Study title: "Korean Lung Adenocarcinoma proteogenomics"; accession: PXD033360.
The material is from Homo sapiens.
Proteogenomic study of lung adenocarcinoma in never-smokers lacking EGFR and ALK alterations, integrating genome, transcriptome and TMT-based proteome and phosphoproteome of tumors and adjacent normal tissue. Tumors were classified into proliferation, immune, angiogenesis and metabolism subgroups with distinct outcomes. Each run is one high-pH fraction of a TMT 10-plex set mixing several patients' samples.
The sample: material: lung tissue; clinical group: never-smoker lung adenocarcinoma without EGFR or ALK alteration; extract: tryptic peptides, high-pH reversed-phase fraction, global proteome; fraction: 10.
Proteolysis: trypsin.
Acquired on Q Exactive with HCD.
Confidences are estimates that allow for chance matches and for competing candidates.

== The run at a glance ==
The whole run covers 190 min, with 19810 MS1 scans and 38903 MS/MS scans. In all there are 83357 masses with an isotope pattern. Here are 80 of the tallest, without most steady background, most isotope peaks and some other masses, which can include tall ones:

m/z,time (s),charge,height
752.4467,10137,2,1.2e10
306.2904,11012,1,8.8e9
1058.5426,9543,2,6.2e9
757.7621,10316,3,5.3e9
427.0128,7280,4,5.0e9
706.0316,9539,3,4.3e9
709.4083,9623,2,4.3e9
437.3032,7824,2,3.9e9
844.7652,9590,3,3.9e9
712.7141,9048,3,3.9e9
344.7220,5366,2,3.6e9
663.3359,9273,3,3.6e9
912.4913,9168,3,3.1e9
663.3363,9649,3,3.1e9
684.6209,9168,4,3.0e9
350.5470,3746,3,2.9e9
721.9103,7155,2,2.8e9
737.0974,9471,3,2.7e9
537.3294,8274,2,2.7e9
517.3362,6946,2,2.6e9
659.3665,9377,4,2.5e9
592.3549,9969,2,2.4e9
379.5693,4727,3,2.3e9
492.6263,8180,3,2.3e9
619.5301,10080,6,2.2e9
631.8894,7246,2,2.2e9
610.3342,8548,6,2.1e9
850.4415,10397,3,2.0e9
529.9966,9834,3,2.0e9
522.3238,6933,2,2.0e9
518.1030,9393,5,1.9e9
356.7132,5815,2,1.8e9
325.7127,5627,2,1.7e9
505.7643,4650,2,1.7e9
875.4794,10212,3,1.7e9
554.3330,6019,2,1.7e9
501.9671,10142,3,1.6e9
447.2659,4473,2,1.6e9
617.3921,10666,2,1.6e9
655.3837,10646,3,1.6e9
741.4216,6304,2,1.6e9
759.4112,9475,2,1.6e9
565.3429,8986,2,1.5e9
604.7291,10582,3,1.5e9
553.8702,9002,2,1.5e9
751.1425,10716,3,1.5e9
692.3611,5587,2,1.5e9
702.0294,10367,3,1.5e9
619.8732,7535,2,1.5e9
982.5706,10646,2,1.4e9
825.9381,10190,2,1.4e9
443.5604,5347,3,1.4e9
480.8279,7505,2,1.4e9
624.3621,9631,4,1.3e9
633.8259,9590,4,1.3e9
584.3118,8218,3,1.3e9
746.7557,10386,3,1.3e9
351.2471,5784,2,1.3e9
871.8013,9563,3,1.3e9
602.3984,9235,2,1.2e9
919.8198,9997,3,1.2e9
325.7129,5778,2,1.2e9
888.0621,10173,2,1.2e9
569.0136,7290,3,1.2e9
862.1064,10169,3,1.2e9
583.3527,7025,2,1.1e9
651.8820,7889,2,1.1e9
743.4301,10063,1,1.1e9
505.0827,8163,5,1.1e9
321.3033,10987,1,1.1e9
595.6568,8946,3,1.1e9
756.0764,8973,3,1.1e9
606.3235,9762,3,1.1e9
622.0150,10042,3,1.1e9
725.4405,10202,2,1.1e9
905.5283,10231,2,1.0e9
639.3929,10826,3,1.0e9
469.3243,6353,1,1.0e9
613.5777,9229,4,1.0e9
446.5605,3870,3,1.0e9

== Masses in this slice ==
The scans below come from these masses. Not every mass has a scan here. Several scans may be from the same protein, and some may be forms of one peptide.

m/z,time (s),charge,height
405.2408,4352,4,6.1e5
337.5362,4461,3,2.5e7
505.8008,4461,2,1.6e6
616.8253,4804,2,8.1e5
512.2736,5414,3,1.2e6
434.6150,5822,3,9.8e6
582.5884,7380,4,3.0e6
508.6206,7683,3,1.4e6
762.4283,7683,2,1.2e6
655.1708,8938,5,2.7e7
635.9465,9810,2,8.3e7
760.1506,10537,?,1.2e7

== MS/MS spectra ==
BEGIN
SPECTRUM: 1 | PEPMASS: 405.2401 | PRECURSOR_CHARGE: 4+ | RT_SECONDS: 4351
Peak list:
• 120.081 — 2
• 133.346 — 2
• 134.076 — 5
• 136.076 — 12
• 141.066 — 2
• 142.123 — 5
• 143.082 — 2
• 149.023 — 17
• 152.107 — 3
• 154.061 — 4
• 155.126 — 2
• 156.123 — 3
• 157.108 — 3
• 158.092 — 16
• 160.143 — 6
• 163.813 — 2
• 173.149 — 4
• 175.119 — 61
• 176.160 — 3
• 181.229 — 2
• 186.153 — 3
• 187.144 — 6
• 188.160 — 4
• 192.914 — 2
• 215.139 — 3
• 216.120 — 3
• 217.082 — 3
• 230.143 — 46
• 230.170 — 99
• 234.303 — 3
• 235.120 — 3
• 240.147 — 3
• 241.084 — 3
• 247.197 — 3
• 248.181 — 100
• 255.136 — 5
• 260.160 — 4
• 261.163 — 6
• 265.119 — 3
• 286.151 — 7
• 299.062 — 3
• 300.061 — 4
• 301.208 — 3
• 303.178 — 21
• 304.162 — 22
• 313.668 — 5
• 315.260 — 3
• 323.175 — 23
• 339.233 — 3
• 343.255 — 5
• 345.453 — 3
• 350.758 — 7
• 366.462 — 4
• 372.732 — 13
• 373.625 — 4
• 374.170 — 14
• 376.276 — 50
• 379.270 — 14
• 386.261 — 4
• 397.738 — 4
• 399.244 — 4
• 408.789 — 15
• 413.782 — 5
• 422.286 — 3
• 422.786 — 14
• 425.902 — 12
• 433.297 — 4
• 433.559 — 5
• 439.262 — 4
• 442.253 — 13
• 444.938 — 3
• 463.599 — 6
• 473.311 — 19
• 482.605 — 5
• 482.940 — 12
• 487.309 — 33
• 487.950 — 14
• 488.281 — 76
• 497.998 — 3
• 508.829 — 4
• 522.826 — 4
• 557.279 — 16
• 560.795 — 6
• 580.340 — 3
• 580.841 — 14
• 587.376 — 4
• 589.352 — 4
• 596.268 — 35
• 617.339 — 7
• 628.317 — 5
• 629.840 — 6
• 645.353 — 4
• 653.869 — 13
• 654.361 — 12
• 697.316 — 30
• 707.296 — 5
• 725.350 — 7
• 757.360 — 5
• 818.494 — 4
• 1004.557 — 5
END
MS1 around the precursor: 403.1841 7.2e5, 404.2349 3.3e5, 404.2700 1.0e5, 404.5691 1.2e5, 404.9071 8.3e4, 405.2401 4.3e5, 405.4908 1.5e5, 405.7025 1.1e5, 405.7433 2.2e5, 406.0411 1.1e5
Peptide matches:
  [+229.1629]-IK[+229.1629]GSEADRQR - 0.99
From: Methionine--tRNA ligase, cytoplasmic (MARS1, P56192)
Annotation: 157.108 y1-H2O, 158.092 y1-NH3, 175.119 y1, 230.143 y3++, 230.170 cleaved tag, 286.151 y2-NH3, 303.178 y2, 315.260 a1, 323.175 y5++, 343.255 b1, 350.758 b2++, 379.270 b3++, 413.782 b4-H2O++, 422.786 b4++, 425.902 y9+++, 439.262 b8+++, 442.253 y3-NH3, 487.309 b5++, 522.826 b6++, 557.279 y4-NH3, 580.340 b7++, 628.317 y5-NH3, 629.840 y9-NH3++, 757.360 y6-NH3

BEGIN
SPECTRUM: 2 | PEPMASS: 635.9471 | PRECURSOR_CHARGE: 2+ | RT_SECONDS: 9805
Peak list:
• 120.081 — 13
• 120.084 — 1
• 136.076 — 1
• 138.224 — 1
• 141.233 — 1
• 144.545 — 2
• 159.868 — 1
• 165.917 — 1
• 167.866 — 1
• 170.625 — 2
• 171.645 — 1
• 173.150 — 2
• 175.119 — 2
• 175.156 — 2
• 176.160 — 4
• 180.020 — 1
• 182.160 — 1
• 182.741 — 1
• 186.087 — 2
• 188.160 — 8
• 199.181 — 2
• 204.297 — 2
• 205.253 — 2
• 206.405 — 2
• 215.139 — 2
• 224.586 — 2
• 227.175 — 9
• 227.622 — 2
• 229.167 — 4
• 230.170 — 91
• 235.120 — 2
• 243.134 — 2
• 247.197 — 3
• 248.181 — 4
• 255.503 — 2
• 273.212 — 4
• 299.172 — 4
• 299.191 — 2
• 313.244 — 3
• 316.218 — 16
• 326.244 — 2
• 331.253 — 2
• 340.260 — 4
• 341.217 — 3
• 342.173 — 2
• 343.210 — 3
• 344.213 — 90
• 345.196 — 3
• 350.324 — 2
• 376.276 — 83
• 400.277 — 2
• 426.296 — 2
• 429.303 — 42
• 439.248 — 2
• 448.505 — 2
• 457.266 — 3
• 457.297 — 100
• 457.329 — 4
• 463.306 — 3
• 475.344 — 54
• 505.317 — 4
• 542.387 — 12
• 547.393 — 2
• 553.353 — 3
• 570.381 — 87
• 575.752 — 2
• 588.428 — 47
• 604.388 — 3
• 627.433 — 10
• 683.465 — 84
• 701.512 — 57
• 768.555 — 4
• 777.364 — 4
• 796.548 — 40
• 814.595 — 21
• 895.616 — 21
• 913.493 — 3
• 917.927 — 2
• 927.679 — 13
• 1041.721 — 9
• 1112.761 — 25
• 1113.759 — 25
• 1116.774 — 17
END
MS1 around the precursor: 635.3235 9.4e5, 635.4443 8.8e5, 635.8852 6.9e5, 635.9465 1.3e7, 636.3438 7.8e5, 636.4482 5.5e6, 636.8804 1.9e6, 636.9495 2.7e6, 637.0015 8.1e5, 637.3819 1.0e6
Peptide matches:
  [+229.1629]-NLILLVK[+229.1629] - 0.99
From: 2'-5'-oligoadenylate synthase 3 (OAS3, Q9Y6K5)
Annotation: 199.181 internal-LI-CO, 227.175 internal-LI, 230.170 cleaved tag, 316.218 a1, 326.244 internal-LLV, 340.260 internal-LIL, 344.213 b1, 376.276 y1, 429.303 a2, 457.297 b2, 475.344 y2, 542.387 a3, 553.353 b3-NH3, 570.381 b3, 588.428 y3, 627.433 precursor-NH3++, 683.465 b4, 701.512 y4, 768.555 a5, 796.548 b5, 814.595 y5, 895.616 b6, 927.679 y6

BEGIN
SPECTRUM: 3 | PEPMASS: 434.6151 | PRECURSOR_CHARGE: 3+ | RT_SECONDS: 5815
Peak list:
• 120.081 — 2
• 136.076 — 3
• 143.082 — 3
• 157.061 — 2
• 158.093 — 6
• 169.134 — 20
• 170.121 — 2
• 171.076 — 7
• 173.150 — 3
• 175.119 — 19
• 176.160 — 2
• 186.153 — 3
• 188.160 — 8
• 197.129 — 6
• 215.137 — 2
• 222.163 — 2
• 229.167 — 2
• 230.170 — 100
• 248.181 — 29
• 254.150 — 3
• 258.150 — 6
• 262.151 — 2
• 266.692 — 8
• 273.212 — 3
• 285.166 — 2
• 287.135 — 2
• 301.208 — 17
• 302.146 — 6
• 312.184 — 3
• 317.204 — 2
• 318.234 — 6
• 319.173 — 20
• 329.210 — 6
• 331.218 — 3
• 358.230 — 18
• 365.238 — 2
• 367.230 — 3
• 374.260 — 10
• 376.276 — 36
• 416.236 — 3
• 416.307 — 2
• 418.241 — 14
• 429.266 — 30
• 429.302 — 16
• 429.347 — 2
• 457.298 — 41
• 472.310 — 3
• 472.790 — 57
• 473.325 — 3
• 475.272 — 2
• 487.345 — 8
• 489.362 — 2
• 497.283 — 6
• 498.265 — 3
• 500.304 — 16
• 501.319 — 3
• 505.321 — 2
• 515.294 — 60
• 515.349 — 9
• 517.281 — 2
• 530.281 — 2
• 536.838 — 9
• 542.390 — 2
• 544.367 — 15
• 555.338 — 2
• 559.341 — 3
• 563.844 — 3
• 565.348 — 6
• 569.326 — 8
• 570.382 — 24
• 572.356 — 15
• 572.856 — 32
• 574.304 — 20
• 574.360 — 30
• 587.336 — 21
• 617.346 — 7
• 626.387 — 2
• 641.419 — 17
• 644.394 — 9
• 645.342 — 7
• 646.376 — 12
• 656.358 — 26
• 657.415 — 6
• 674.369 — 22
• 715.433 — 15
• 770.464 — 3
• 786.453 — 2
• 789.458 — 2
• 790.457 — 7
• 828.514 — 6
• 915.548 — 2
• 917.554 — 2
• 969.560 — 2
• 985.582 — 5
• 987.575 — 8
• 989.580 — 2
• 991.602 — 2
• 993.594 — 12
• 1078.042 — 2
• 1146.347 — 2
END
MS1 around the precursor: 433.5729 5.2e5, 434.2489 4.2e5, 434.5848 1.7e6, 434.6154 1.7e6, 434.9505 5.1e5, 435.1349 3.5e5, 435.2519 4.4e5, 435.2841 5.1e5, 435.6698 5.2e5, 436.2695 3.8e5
Peptide matches:
  [+229.1629]-AGVLAERK[+229.1629] - 0.99
From: Small ribosomal subunit protein mS26 (MRPS26, Q9BYN8)
Annotation: 230.170 cleaved tag, 266.692 y2++, 273.212 a1, 301.208 b1, 331.218 y3++, 358.230 b2, 376.276 y1, 429.302 a3, 457.298 b3, 501.319 y7++, 515.349 y2-NH3, 542.390 a4, 570.382 b4, 641.419 b5, 644.394 y3-NH3, 715.433 y4-NH3, 770.464 b6, 828.514 y5-NH3

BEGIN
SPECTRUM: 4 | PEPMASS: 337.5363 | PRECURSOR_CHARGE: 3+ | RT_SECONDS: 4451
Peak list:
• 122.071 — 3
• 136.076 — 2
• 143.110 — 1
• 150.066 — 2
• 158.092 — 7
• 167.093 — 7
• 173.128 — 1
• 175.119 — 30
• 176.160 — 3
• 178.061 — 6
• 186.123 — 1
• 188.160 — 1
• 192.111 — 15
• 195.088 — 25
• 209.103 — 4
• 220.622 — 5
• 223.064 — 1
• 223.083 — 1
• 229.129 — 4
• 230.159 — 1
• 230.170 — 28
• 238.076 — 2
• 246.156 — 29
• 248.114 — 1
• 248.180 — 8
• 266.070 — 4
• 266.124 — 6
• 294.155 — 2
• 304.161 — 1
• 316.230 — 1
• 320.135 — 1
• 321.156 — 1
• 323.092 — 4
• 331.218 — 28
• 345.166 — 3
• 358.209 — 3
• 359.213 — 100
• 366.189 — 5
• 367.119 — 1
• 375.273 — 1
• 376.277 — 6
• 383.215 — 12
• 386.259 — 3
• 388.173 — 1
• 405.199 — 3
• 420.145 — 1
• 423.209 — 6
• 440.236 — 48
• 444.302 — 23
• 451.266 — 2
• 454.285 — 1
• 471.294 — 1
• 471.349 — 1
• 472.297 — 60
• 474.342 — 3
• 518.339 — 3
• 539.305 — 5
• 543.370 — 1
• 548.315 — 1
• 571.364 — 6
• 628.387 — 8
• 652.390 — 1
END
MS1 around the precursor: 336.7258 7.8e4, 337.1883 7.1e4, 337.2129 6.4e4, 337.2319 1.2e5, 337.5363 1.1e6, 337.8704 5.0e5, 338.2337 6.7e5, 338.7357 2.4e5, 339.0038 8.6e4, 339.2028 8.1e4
Peptide matches:
  [+229.1629]-ELVGHAR - 0.99
From: Coronin-2A (CORO2A, Q92828)
Annotation: 158.092 y1-NH3, 167.093 internal-GH-CO, 175.119 y1, 192.111 y3++, 195.088 internal-GH, 209.103 internal-HA, 220.622 y4++, 229.129 y2-NH3, 230.170 cleaved tag, 246.156 y2, 266.124 internal-GHA, 294.155 internal-VGH, 331.218 a1, 359.213 b1, 366.189 y3-NH3, 383.215 y3, 423.209 y4-NH3, 440.236 y4, 444.302 a2, 454.285 b2-H2O, 472.297 b2, 539.305 y5, 543.370 a3, 571.364 b3, 628.387 b4, 652.390 y6

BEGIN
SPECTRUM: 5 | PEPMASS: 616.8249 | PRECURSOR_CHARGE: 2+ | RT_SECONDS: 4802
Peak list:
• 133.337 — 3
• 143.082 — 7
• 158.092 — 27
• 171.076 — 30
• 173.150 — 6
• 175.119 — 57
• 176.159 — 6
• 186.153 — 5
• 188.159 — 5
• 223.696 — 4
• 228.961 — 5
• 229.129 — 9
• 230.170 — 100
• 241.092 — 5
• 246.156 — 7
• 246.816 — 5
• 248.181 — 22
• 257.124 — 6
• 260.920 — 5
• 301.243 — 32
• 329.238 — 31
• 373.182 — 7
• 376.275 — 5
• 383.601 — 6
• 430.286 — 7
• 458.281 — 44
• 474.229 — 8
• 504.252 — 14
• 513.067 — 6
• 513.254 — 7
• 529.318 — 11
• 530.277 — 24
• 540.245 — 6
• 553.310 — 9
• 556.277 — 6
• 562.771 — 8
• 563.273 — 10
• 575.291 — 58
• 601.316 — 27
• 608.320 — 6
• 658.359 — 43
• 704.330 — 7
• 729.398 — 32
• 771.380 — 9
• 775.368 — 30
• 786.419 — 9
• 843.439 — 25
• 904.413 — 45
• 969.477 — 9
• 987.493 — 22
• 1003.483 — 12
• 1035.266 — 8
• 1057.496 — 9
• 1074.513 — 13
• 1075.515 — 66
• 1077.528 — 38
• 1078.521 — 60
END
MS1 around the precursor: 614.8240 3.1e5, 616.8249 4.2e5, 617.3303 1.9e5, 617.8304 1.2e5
Peptide matches:
  [+229.1629]-VEAEAGGSGAR - 0.99
From: TSC22 domain family protein 4 (TSC22D4, Q9Y3Q8)
Annotation: 158.092 y1-NH3, 175.119 y1, 229.129 y2-NH3, 230.170 cleaved tag, 246.156 y2, 301.243 a1, 329.238 b1, 373.182 y4-NH3, 430.286 a2, 458.281 b2, 504.252 y6, 529.318 b3, 575.291 y7, 658.359 b4, 704.330 y8, 729.398 b5, 775.368 y9, 786.419 b6, 843.439 b7, 904.413 y10, 969.477 b9-H2O, 987.493 b9

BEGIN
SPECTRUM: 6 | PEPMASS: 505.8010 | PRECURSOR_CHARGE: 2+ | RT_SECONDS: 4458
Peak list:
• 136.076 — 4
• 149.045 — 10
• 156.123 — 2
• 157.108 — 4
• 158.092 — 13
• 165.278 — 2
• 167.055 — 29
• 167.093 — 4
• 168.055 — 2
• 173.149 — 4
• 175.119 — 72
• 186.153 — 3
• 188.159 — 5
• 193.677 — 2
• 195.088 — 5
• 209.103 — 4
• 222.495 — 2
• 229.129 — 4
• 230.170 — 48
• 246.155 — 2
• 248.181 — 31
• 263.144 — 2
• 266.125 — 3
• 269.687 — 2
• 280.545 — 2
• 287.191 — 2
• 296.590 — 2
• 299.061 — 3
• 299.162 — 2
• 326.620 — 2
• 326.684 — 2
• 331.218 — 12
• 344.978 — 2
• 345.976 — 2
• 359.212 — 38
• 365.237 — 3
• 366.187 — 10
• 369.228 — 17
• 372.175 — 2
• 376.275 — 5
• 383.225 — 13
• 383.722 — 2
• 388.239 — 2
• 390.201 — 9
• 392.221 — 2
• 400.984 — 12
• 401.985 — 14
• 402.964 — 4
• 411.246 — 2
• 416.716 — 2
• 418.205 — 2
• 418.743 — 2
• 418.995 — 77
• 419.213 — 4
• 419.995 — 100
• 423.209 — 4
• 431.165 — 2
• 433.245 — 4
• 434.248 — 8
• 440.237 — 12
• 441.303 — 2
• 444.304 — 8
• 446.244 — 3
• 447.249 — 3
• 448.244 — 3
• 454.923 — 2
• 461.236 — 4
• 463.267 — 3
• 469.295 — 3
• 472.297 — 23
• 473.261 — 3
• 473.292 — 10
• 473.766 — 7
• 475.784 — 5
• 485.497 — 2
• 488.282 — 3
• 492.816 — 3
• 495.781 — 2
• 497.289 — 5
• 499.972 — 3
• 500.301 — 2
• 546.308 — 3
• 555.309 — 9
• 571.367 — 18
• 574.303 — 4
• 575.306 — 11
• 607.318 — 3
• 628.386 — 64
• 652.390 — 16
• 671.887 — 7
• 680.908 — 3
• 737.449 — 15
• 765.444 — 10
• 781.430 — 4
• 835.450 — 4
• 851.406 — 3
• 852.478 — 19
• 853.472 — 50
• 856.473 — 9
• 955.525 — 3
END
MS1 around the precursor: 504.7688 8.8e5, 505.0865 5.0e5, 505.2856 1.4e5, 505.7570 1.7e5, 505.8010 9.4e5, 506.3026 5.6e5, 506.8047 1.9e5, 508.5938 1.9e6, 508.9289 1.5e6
The same neutral mass as scan 4, at another charge and at about the same time. Shared peaks include that scan's b1, b2, b3, b4, y1, y2, y4 and y6.
Peptide matches:
  [+229.1629]-ELVGHAR - 0.98
From: Coronin-2A (CORO2A, Q92828)
Annotation: 157.108 y1-H2O, 158.092 y1-NH3, 175.119 y1, 229.129 y2-NH3, 230.170 cleaved tag, 246.155 y2, 266.125 internal-GHA, 331.218 a1, 359.212 b1, 366.187 y3-NH3, 383.225 b5++, 418.743 b6++, 423.209 y4-NH3, 440.237 y4, 444.304 a2, 472.297 b2, 497.289 precursor-NH3++, 571.367 b3, 628.386 b4, 652.390 y6, 737.449 a5, 765.444 b5

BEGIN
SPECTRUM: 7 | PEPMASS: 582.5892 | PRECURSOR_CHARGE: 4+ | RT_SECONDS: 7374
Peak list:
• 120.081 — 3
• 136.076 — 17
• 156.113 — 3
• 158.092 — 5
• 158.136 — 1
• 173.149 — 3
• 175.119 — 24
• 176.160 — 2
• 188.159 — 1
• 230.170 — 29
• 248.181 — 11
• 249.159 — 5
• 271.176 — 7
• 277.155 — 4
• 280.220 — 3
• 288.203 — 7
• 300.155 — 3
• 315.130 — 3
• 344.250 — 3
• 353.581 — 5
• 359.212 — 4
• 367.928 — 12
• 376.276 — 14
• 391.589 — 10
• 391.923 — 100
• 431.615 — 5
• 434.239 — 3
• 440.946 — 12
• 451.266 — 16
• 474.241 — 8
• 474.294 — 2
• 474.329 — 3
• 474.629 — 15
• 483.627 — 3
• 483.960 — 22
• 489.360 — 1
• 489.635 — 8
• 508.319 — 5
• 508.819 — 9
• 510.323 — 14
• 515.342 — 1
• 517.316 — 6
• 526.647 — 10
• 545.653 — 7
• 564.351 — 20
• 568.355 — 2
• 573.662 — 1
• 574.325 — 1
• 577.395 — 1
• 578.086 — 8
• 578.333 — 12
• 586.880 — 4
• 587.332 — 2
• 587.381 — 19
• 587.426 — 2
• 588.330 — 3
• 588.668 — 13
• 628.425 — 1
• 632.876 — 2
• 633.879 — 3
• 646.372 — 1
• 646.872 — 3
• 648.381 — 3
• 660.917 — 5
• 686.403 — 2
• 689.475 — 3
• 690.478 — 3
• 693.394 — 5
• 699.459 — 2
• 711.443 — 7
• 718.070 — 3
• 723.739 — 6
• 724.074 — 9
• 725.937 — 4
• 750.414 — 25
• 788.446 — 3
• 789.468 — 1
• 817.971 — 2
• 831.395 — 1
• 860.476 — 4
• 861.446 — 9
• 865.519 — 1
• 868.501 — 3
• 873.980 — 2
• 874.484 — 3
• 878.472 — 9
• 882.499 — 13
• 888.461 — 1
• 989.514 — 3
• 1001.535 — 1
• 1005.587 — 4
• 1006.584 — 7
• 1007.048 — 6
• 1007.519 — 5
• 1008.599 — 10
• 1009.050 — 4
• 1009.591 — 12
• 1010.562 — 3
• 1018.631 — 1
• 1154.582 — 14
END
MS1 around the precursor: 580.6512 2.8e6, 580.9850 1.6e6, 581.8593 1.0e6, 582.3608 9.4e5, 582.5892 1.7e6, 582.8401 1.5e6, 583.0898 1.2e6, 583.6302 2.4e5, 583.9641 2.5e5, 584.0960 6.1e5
Peptide matches:
  [+229.1629]-K[+229.1629]K[+229.1629]NDFEQGELYLR - 0.99
From: Serine beta-lactamase-like protein LACTB, mitochondrial (LACTB, P83111)
Annotation: 120.081 immonium F, 136.076 immonium Y, 158.092 y1-NH3, 175.119 y1, 230.170 cleaved tag, 249.159 internal-LY-CO, 271.176 y2-NH3, 277.155 internal-LY, 288.203 y2, 300.155 internal-GEL, 315.130 internal-EQG, 353.581 b3+++, 391.923 b4+++, 434.239 y3-NH3, 440.946 b5+++, 451.266 y3, 483.960 b6+++, 526.647 b7+++, 545.653 b8+++, 564.351 y4, 578.086 precursor-H2O++++, 578.333 precursor-NH3++++, 587.332 internal-K[+229.1629]ND, 587.381 b4++, 587.426 b1, 588.668 b9+++, 660.917 b5++, 693.394 y5, 750.414 y6, 789.468 b7++, 817.971 b8++, 861.446 y7-NH3, 873.980 b9-NH3++, 874.484 b9-NH3++ 13C, 878.472 y7, 882.499 b9++, 989.514 y8-H2O, 1007.519 y8, 1154.582 y9

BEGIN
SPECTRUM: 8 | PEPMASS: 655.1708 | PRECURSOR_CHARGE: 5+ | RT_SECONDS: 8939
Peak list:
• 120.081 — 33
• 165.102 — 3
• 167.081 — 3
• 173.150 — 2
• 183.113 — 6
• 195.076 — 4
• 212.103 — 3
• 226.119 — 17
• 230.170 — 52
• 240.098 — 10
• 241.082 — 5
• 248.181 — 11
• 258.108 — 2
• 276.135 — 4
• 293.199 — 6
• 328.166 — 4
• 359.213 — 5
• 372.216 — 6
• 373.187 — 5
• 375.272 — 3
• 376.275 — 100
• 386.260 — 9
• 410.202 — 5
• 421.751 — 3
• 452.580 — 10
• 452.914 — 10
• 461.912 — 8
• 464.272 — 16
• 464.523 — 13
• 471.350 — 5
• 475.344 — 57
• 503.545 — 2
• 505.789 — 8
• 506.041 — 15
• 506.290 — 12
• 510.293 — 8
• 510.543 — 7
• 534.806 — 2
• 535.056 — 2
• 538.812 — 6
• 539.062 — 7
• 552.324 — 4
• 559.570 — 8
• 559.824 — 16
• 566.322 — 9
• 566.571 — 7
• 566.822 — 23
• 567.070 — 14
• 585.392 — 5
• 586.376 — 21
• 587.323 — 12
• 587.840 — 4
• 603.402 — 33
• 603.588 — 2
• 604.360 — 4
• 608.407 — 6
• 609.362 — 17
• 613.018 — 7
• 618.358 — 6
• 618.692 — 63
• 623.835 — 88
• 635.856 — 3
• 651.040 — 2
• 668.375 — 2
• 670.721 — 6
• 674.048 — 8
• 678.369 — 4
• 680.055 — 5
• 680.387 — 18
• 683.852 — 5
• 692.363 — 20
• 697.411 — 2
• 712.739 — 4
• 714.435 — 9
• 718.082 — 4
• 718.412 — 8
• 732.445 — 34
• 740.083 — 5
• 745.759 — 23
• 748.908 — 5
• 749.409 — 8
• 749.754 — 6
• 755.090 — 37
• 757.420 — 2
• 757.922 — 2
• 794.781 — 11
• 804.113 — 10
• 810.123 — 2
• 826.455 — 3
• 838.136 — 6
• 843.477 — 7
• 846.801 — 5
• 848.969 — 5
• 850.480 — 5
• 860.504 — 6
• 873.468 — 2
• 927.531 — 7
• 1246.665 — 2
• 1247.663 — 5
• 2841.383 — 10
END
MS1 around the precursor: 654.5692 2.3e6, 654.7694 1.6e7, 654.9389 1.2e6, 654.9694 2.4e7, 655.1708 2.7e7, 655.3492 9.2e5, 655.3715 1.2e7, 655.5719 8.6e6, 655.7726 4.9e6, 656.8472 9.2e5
Peptide matches:
  [+229.1629]-ELDRFIQDHLK[+229.1629]PSPQFQEQVK[+229.1629] selected as M+2 - 0.95
From: 2'-5'-oligoadenylate synthase 3 (OAS3, Q9Y6K5)
Annotation: 120.081 immonium F, 226.119 internal-PQ, 230.170 cleaved tag, 240.098 internal-QE-H2O, 258.108 internal-QE, 276.135 internal-QF, 359.213 b1, 372.216 b4++, 373.187 internal-PQF, 376.275 y1, 410.202 internal-PSPQ, 421.751 y5-H2O++, 461.912 b9+++, 471.350 internal-LK[+229.1629], 475.344 y2, 566.322 b7++, 566.822 b7++ 13C, 585.392 y3-H2O, 586.376 y3-NH3, 587.323 b3, 603.402 y3, 608.407 internal-HLK[+229.1629], 618.692 b11+++, 623.835 b8++, 651.040 b12+++, 680.055 b13+++, 680.387 b13+++ 13C, 683.852 b9-NH3++, 692.363 b9++, 714.435 y4-H2O, 732.445 y4, 748.908 b10++, 749.409 b10++ 13C, 755.090 b15+++, 804.113 b16+++, 843.477 y5-NH3, 846.801 b17+++, 860.504 y5, 873.468 b5-NH3, 927.531 b11++, 1246.665 b8, 1247.663 b8 13C

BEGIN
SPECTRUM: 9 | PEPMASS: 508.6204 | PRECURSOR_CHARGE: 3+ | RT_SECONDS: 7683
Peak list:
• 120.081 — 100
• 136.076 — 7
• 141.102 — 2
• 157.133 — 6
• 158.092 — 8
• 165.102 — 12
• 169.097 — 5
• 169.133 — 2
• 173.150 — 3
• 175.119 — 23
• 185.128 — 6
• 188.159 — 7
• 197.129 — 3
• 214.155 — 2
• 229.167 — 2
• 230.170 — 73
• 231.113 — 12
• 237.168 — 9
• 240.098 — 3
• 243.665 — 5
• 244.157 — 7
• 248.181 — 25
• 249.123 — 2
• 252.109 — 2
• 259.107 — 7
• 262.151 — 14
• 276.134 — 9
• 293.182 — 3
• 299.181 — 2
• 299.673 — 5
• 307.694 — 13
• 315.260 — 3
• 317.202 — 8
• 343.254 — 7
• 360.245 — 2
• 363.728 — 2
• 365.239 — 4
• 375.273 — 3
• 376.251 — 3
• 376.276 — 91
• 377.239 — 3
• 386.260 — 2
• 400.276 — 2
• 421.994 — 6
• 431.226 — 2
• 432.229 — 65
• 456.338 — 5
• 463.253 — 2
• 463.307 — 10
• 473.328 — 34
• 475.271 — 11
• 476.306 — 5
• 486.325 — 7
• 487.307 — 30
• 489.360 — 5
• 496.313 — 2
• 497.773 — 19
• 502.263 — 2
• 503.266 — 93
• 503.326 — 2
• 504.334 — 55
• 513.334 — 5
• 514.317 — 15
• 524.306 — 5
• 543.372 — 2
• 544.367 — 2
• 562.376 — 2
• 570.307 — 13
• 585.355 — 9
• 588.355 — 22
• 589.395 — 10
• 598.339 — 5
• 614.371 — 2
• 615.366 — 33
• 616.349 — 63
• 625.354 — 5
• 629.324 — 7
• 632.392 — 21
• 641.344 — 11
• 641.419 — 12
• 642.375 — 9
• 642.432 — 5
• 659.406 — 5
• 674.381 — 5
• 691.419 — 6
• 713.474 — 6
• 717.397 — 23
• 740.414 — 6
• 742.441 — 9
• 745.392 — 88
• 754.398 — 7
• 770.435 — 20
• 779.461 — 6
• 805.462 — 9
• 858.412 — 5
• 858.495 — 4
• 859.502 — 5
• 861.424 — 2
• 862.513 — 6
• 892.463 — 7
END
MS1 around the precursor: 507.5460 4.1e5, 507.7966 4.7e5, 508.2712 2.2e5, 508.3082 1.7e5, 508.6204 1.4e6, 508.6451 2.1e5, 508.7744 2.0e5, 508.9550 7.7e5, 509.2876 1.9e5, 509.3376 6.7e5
Peptide matches:
  [+229.1629]-SDALEFQQK[+229.1629] - 0.99
From: FYVE and coiled-coil domain-containing protein 1 (FYCO1, Q9BQS8)
Annotation: 120.081 immonium F, 157.133 internal-AL-CO, 185.128 internal-AL, 230.170 cleaved tag, 244.157 y2-NH3++, 276.134 internal-FQ, 317.202 b1, 376.276 y1, 432.229 b2, 475.271 a3, 486.325 y2-H2O, 487.307 y2-NH3, 503.266 b3, 504.334 y2, 588.355 a4, 598.339 b4-H2O, 615.366 y3-NH3, 616.349 b4, 632.392 y3, 717.397 a5, 745.392 b5, 779.461 y4, 892.463 b6

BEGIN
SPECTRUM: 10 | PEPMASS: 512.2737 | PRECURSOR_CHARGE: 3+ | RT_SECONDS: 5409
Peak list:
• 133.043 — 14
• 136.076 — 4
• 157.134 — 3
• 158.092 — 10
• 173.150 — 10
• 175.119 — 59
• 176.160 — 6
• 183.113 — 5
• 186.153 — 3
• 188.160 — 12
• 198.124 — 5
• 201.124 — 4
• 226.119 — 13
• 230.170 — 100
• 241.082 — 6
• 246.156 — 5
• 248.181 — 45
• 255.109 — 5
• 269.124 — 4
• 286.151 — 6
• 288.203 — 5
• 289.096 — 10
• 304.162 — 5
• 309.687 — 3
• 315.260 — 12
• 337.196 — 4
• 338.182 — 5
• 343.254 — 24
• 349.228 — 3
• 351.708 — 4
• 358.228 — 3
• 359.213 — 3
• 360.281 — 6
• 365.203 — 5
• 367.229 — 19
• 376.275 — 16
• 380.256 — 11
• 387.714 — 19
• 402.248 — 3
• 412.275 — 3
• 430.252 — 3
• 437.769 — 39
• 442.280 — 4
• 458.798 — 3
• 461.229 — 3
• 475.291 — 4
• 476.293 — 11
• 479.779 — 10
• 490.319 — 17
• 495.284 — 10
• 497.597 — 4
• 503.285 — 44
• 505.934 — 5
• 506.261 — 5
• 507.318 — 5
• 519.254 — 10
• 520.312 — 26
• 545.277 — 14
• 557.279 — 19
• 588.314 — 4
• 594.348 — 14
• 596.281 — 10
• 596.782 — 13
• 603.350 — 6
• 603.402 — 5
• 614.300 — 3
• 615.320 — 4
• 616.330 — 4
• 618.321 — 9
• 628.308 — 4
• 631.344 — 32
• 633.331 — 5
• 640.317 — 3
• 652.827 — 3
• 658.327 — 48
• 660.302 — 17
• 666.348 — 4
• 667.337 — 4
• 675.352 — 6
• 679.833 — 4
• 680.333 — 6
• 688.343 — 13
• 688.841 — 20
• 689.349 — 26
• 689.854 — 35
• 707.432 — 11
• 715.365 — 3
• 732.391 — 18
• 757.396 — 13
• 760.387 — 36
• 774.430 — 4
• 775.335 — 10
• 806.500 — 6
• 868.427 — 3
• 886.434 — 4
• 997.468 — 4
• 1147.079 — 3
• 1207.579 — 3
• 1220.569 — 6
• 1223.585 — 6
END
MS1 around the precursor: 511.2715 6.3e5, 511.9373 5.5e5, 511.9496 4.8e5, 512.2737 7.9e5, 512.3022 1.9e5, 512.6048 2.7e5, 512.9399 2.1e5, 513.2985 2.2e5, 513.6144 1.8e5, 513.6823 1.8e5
Peptide matches:
  [+229.1629]-LC[+57.0215]QEVTNRER selected as M+1 - 0.99
From: FYVE and coiled-coil domain-containing protein 1 (FYCO1, Q9BQS8)
Annotation: 133.043 immonium C(cam), 158.092 y1-NH3, 175.119 y1, 230.170 cleaved tag, 286.151 y2-H2O, 304.162 y2, 315.260 a1, 338.182 y5++, 343.254 b1, 387.714 y6++, 475.291 a2, 503.285 b2, 505.934 precursor-H2O+++, 506.261 precursor-NH3+++, 557.279 y4-NH3, 596.281 y9++, 596.782 y9++ 13C, 603.350 a3, 631.344 b3, 658.327 y5-NH3, 675.352 y5, 732.391 a4, 757.396 y6-NH3, 760.387 b4, 774.430 y6, 886.434 y7-NH3

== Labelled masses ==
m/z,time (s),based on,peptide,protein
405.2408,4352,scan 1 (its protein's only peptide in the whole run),[+229.1629]-IK[+229.1629]GSEADRQR,MARS1 (rests on one peptide)
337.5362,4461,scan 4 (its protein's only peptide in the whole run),[+229.1629]-ELVGHAR,CORO2A (rests on one peptide)
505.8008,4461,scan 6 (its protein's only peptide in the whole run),[+229.1629]-ELVGHAR,CORO2A (rests on one peptide)
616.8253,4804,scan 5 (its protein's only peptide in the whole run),[+229.1629]-VEAEAGGSGAR,TSC22D4 (rests on one peptide)
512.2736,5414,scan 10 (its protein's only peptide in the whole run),[+229.1629]-LC[+57.0215]QEVTNRER selected as M+1,FYCO1 (rests on one peptide)
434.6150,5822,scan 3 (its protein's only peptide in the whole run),[+229.1629]-AGVLAERK[+229.1629],MRPS26 (rests on one peptide)
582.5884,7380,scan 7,[+229.1629]-K[+229.1629]K[+229.1629]NDFEQGELYLR,LACTB
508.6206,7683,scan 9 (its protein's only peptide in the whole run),[+229.1629]-SDALEFQQK[+229.1629],FYCO1 (rests on one peptide)
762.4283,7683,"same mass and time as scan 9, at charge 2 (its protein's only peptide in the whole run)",[+229.1629]-SDALEFQQK[+229.1629],FYCO1 (rests on one peptide)
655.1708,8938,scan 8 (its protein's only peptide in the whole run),[+229.1629]-ELDRFIQDHLK[+229.1629]PSPQFQEQVK[+229.1629] selected as M+2,OAS3 (rests on one peptide)
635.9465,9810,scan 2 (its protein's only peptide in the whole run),[+229.1629]-NLILLVK[+229.1629],OAS3 (rests on one peptide)
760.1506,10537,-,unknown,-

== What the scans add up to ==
- Scans 2 and 8: 2 peptides of 2'-5'-oligoadenylate synthase 3 (OAS3, Q9Y6K5). These scans cover residues 201-207 and 415-435 of its 1087 residues.
- Scans 9 and 10: 2 peptides of FYVE and coiled-coil domain-containing protein 1 (FYCO1, Q9BQS8). These scans cover residues 1109-1118 and 1155-1163 of its 1478 residues.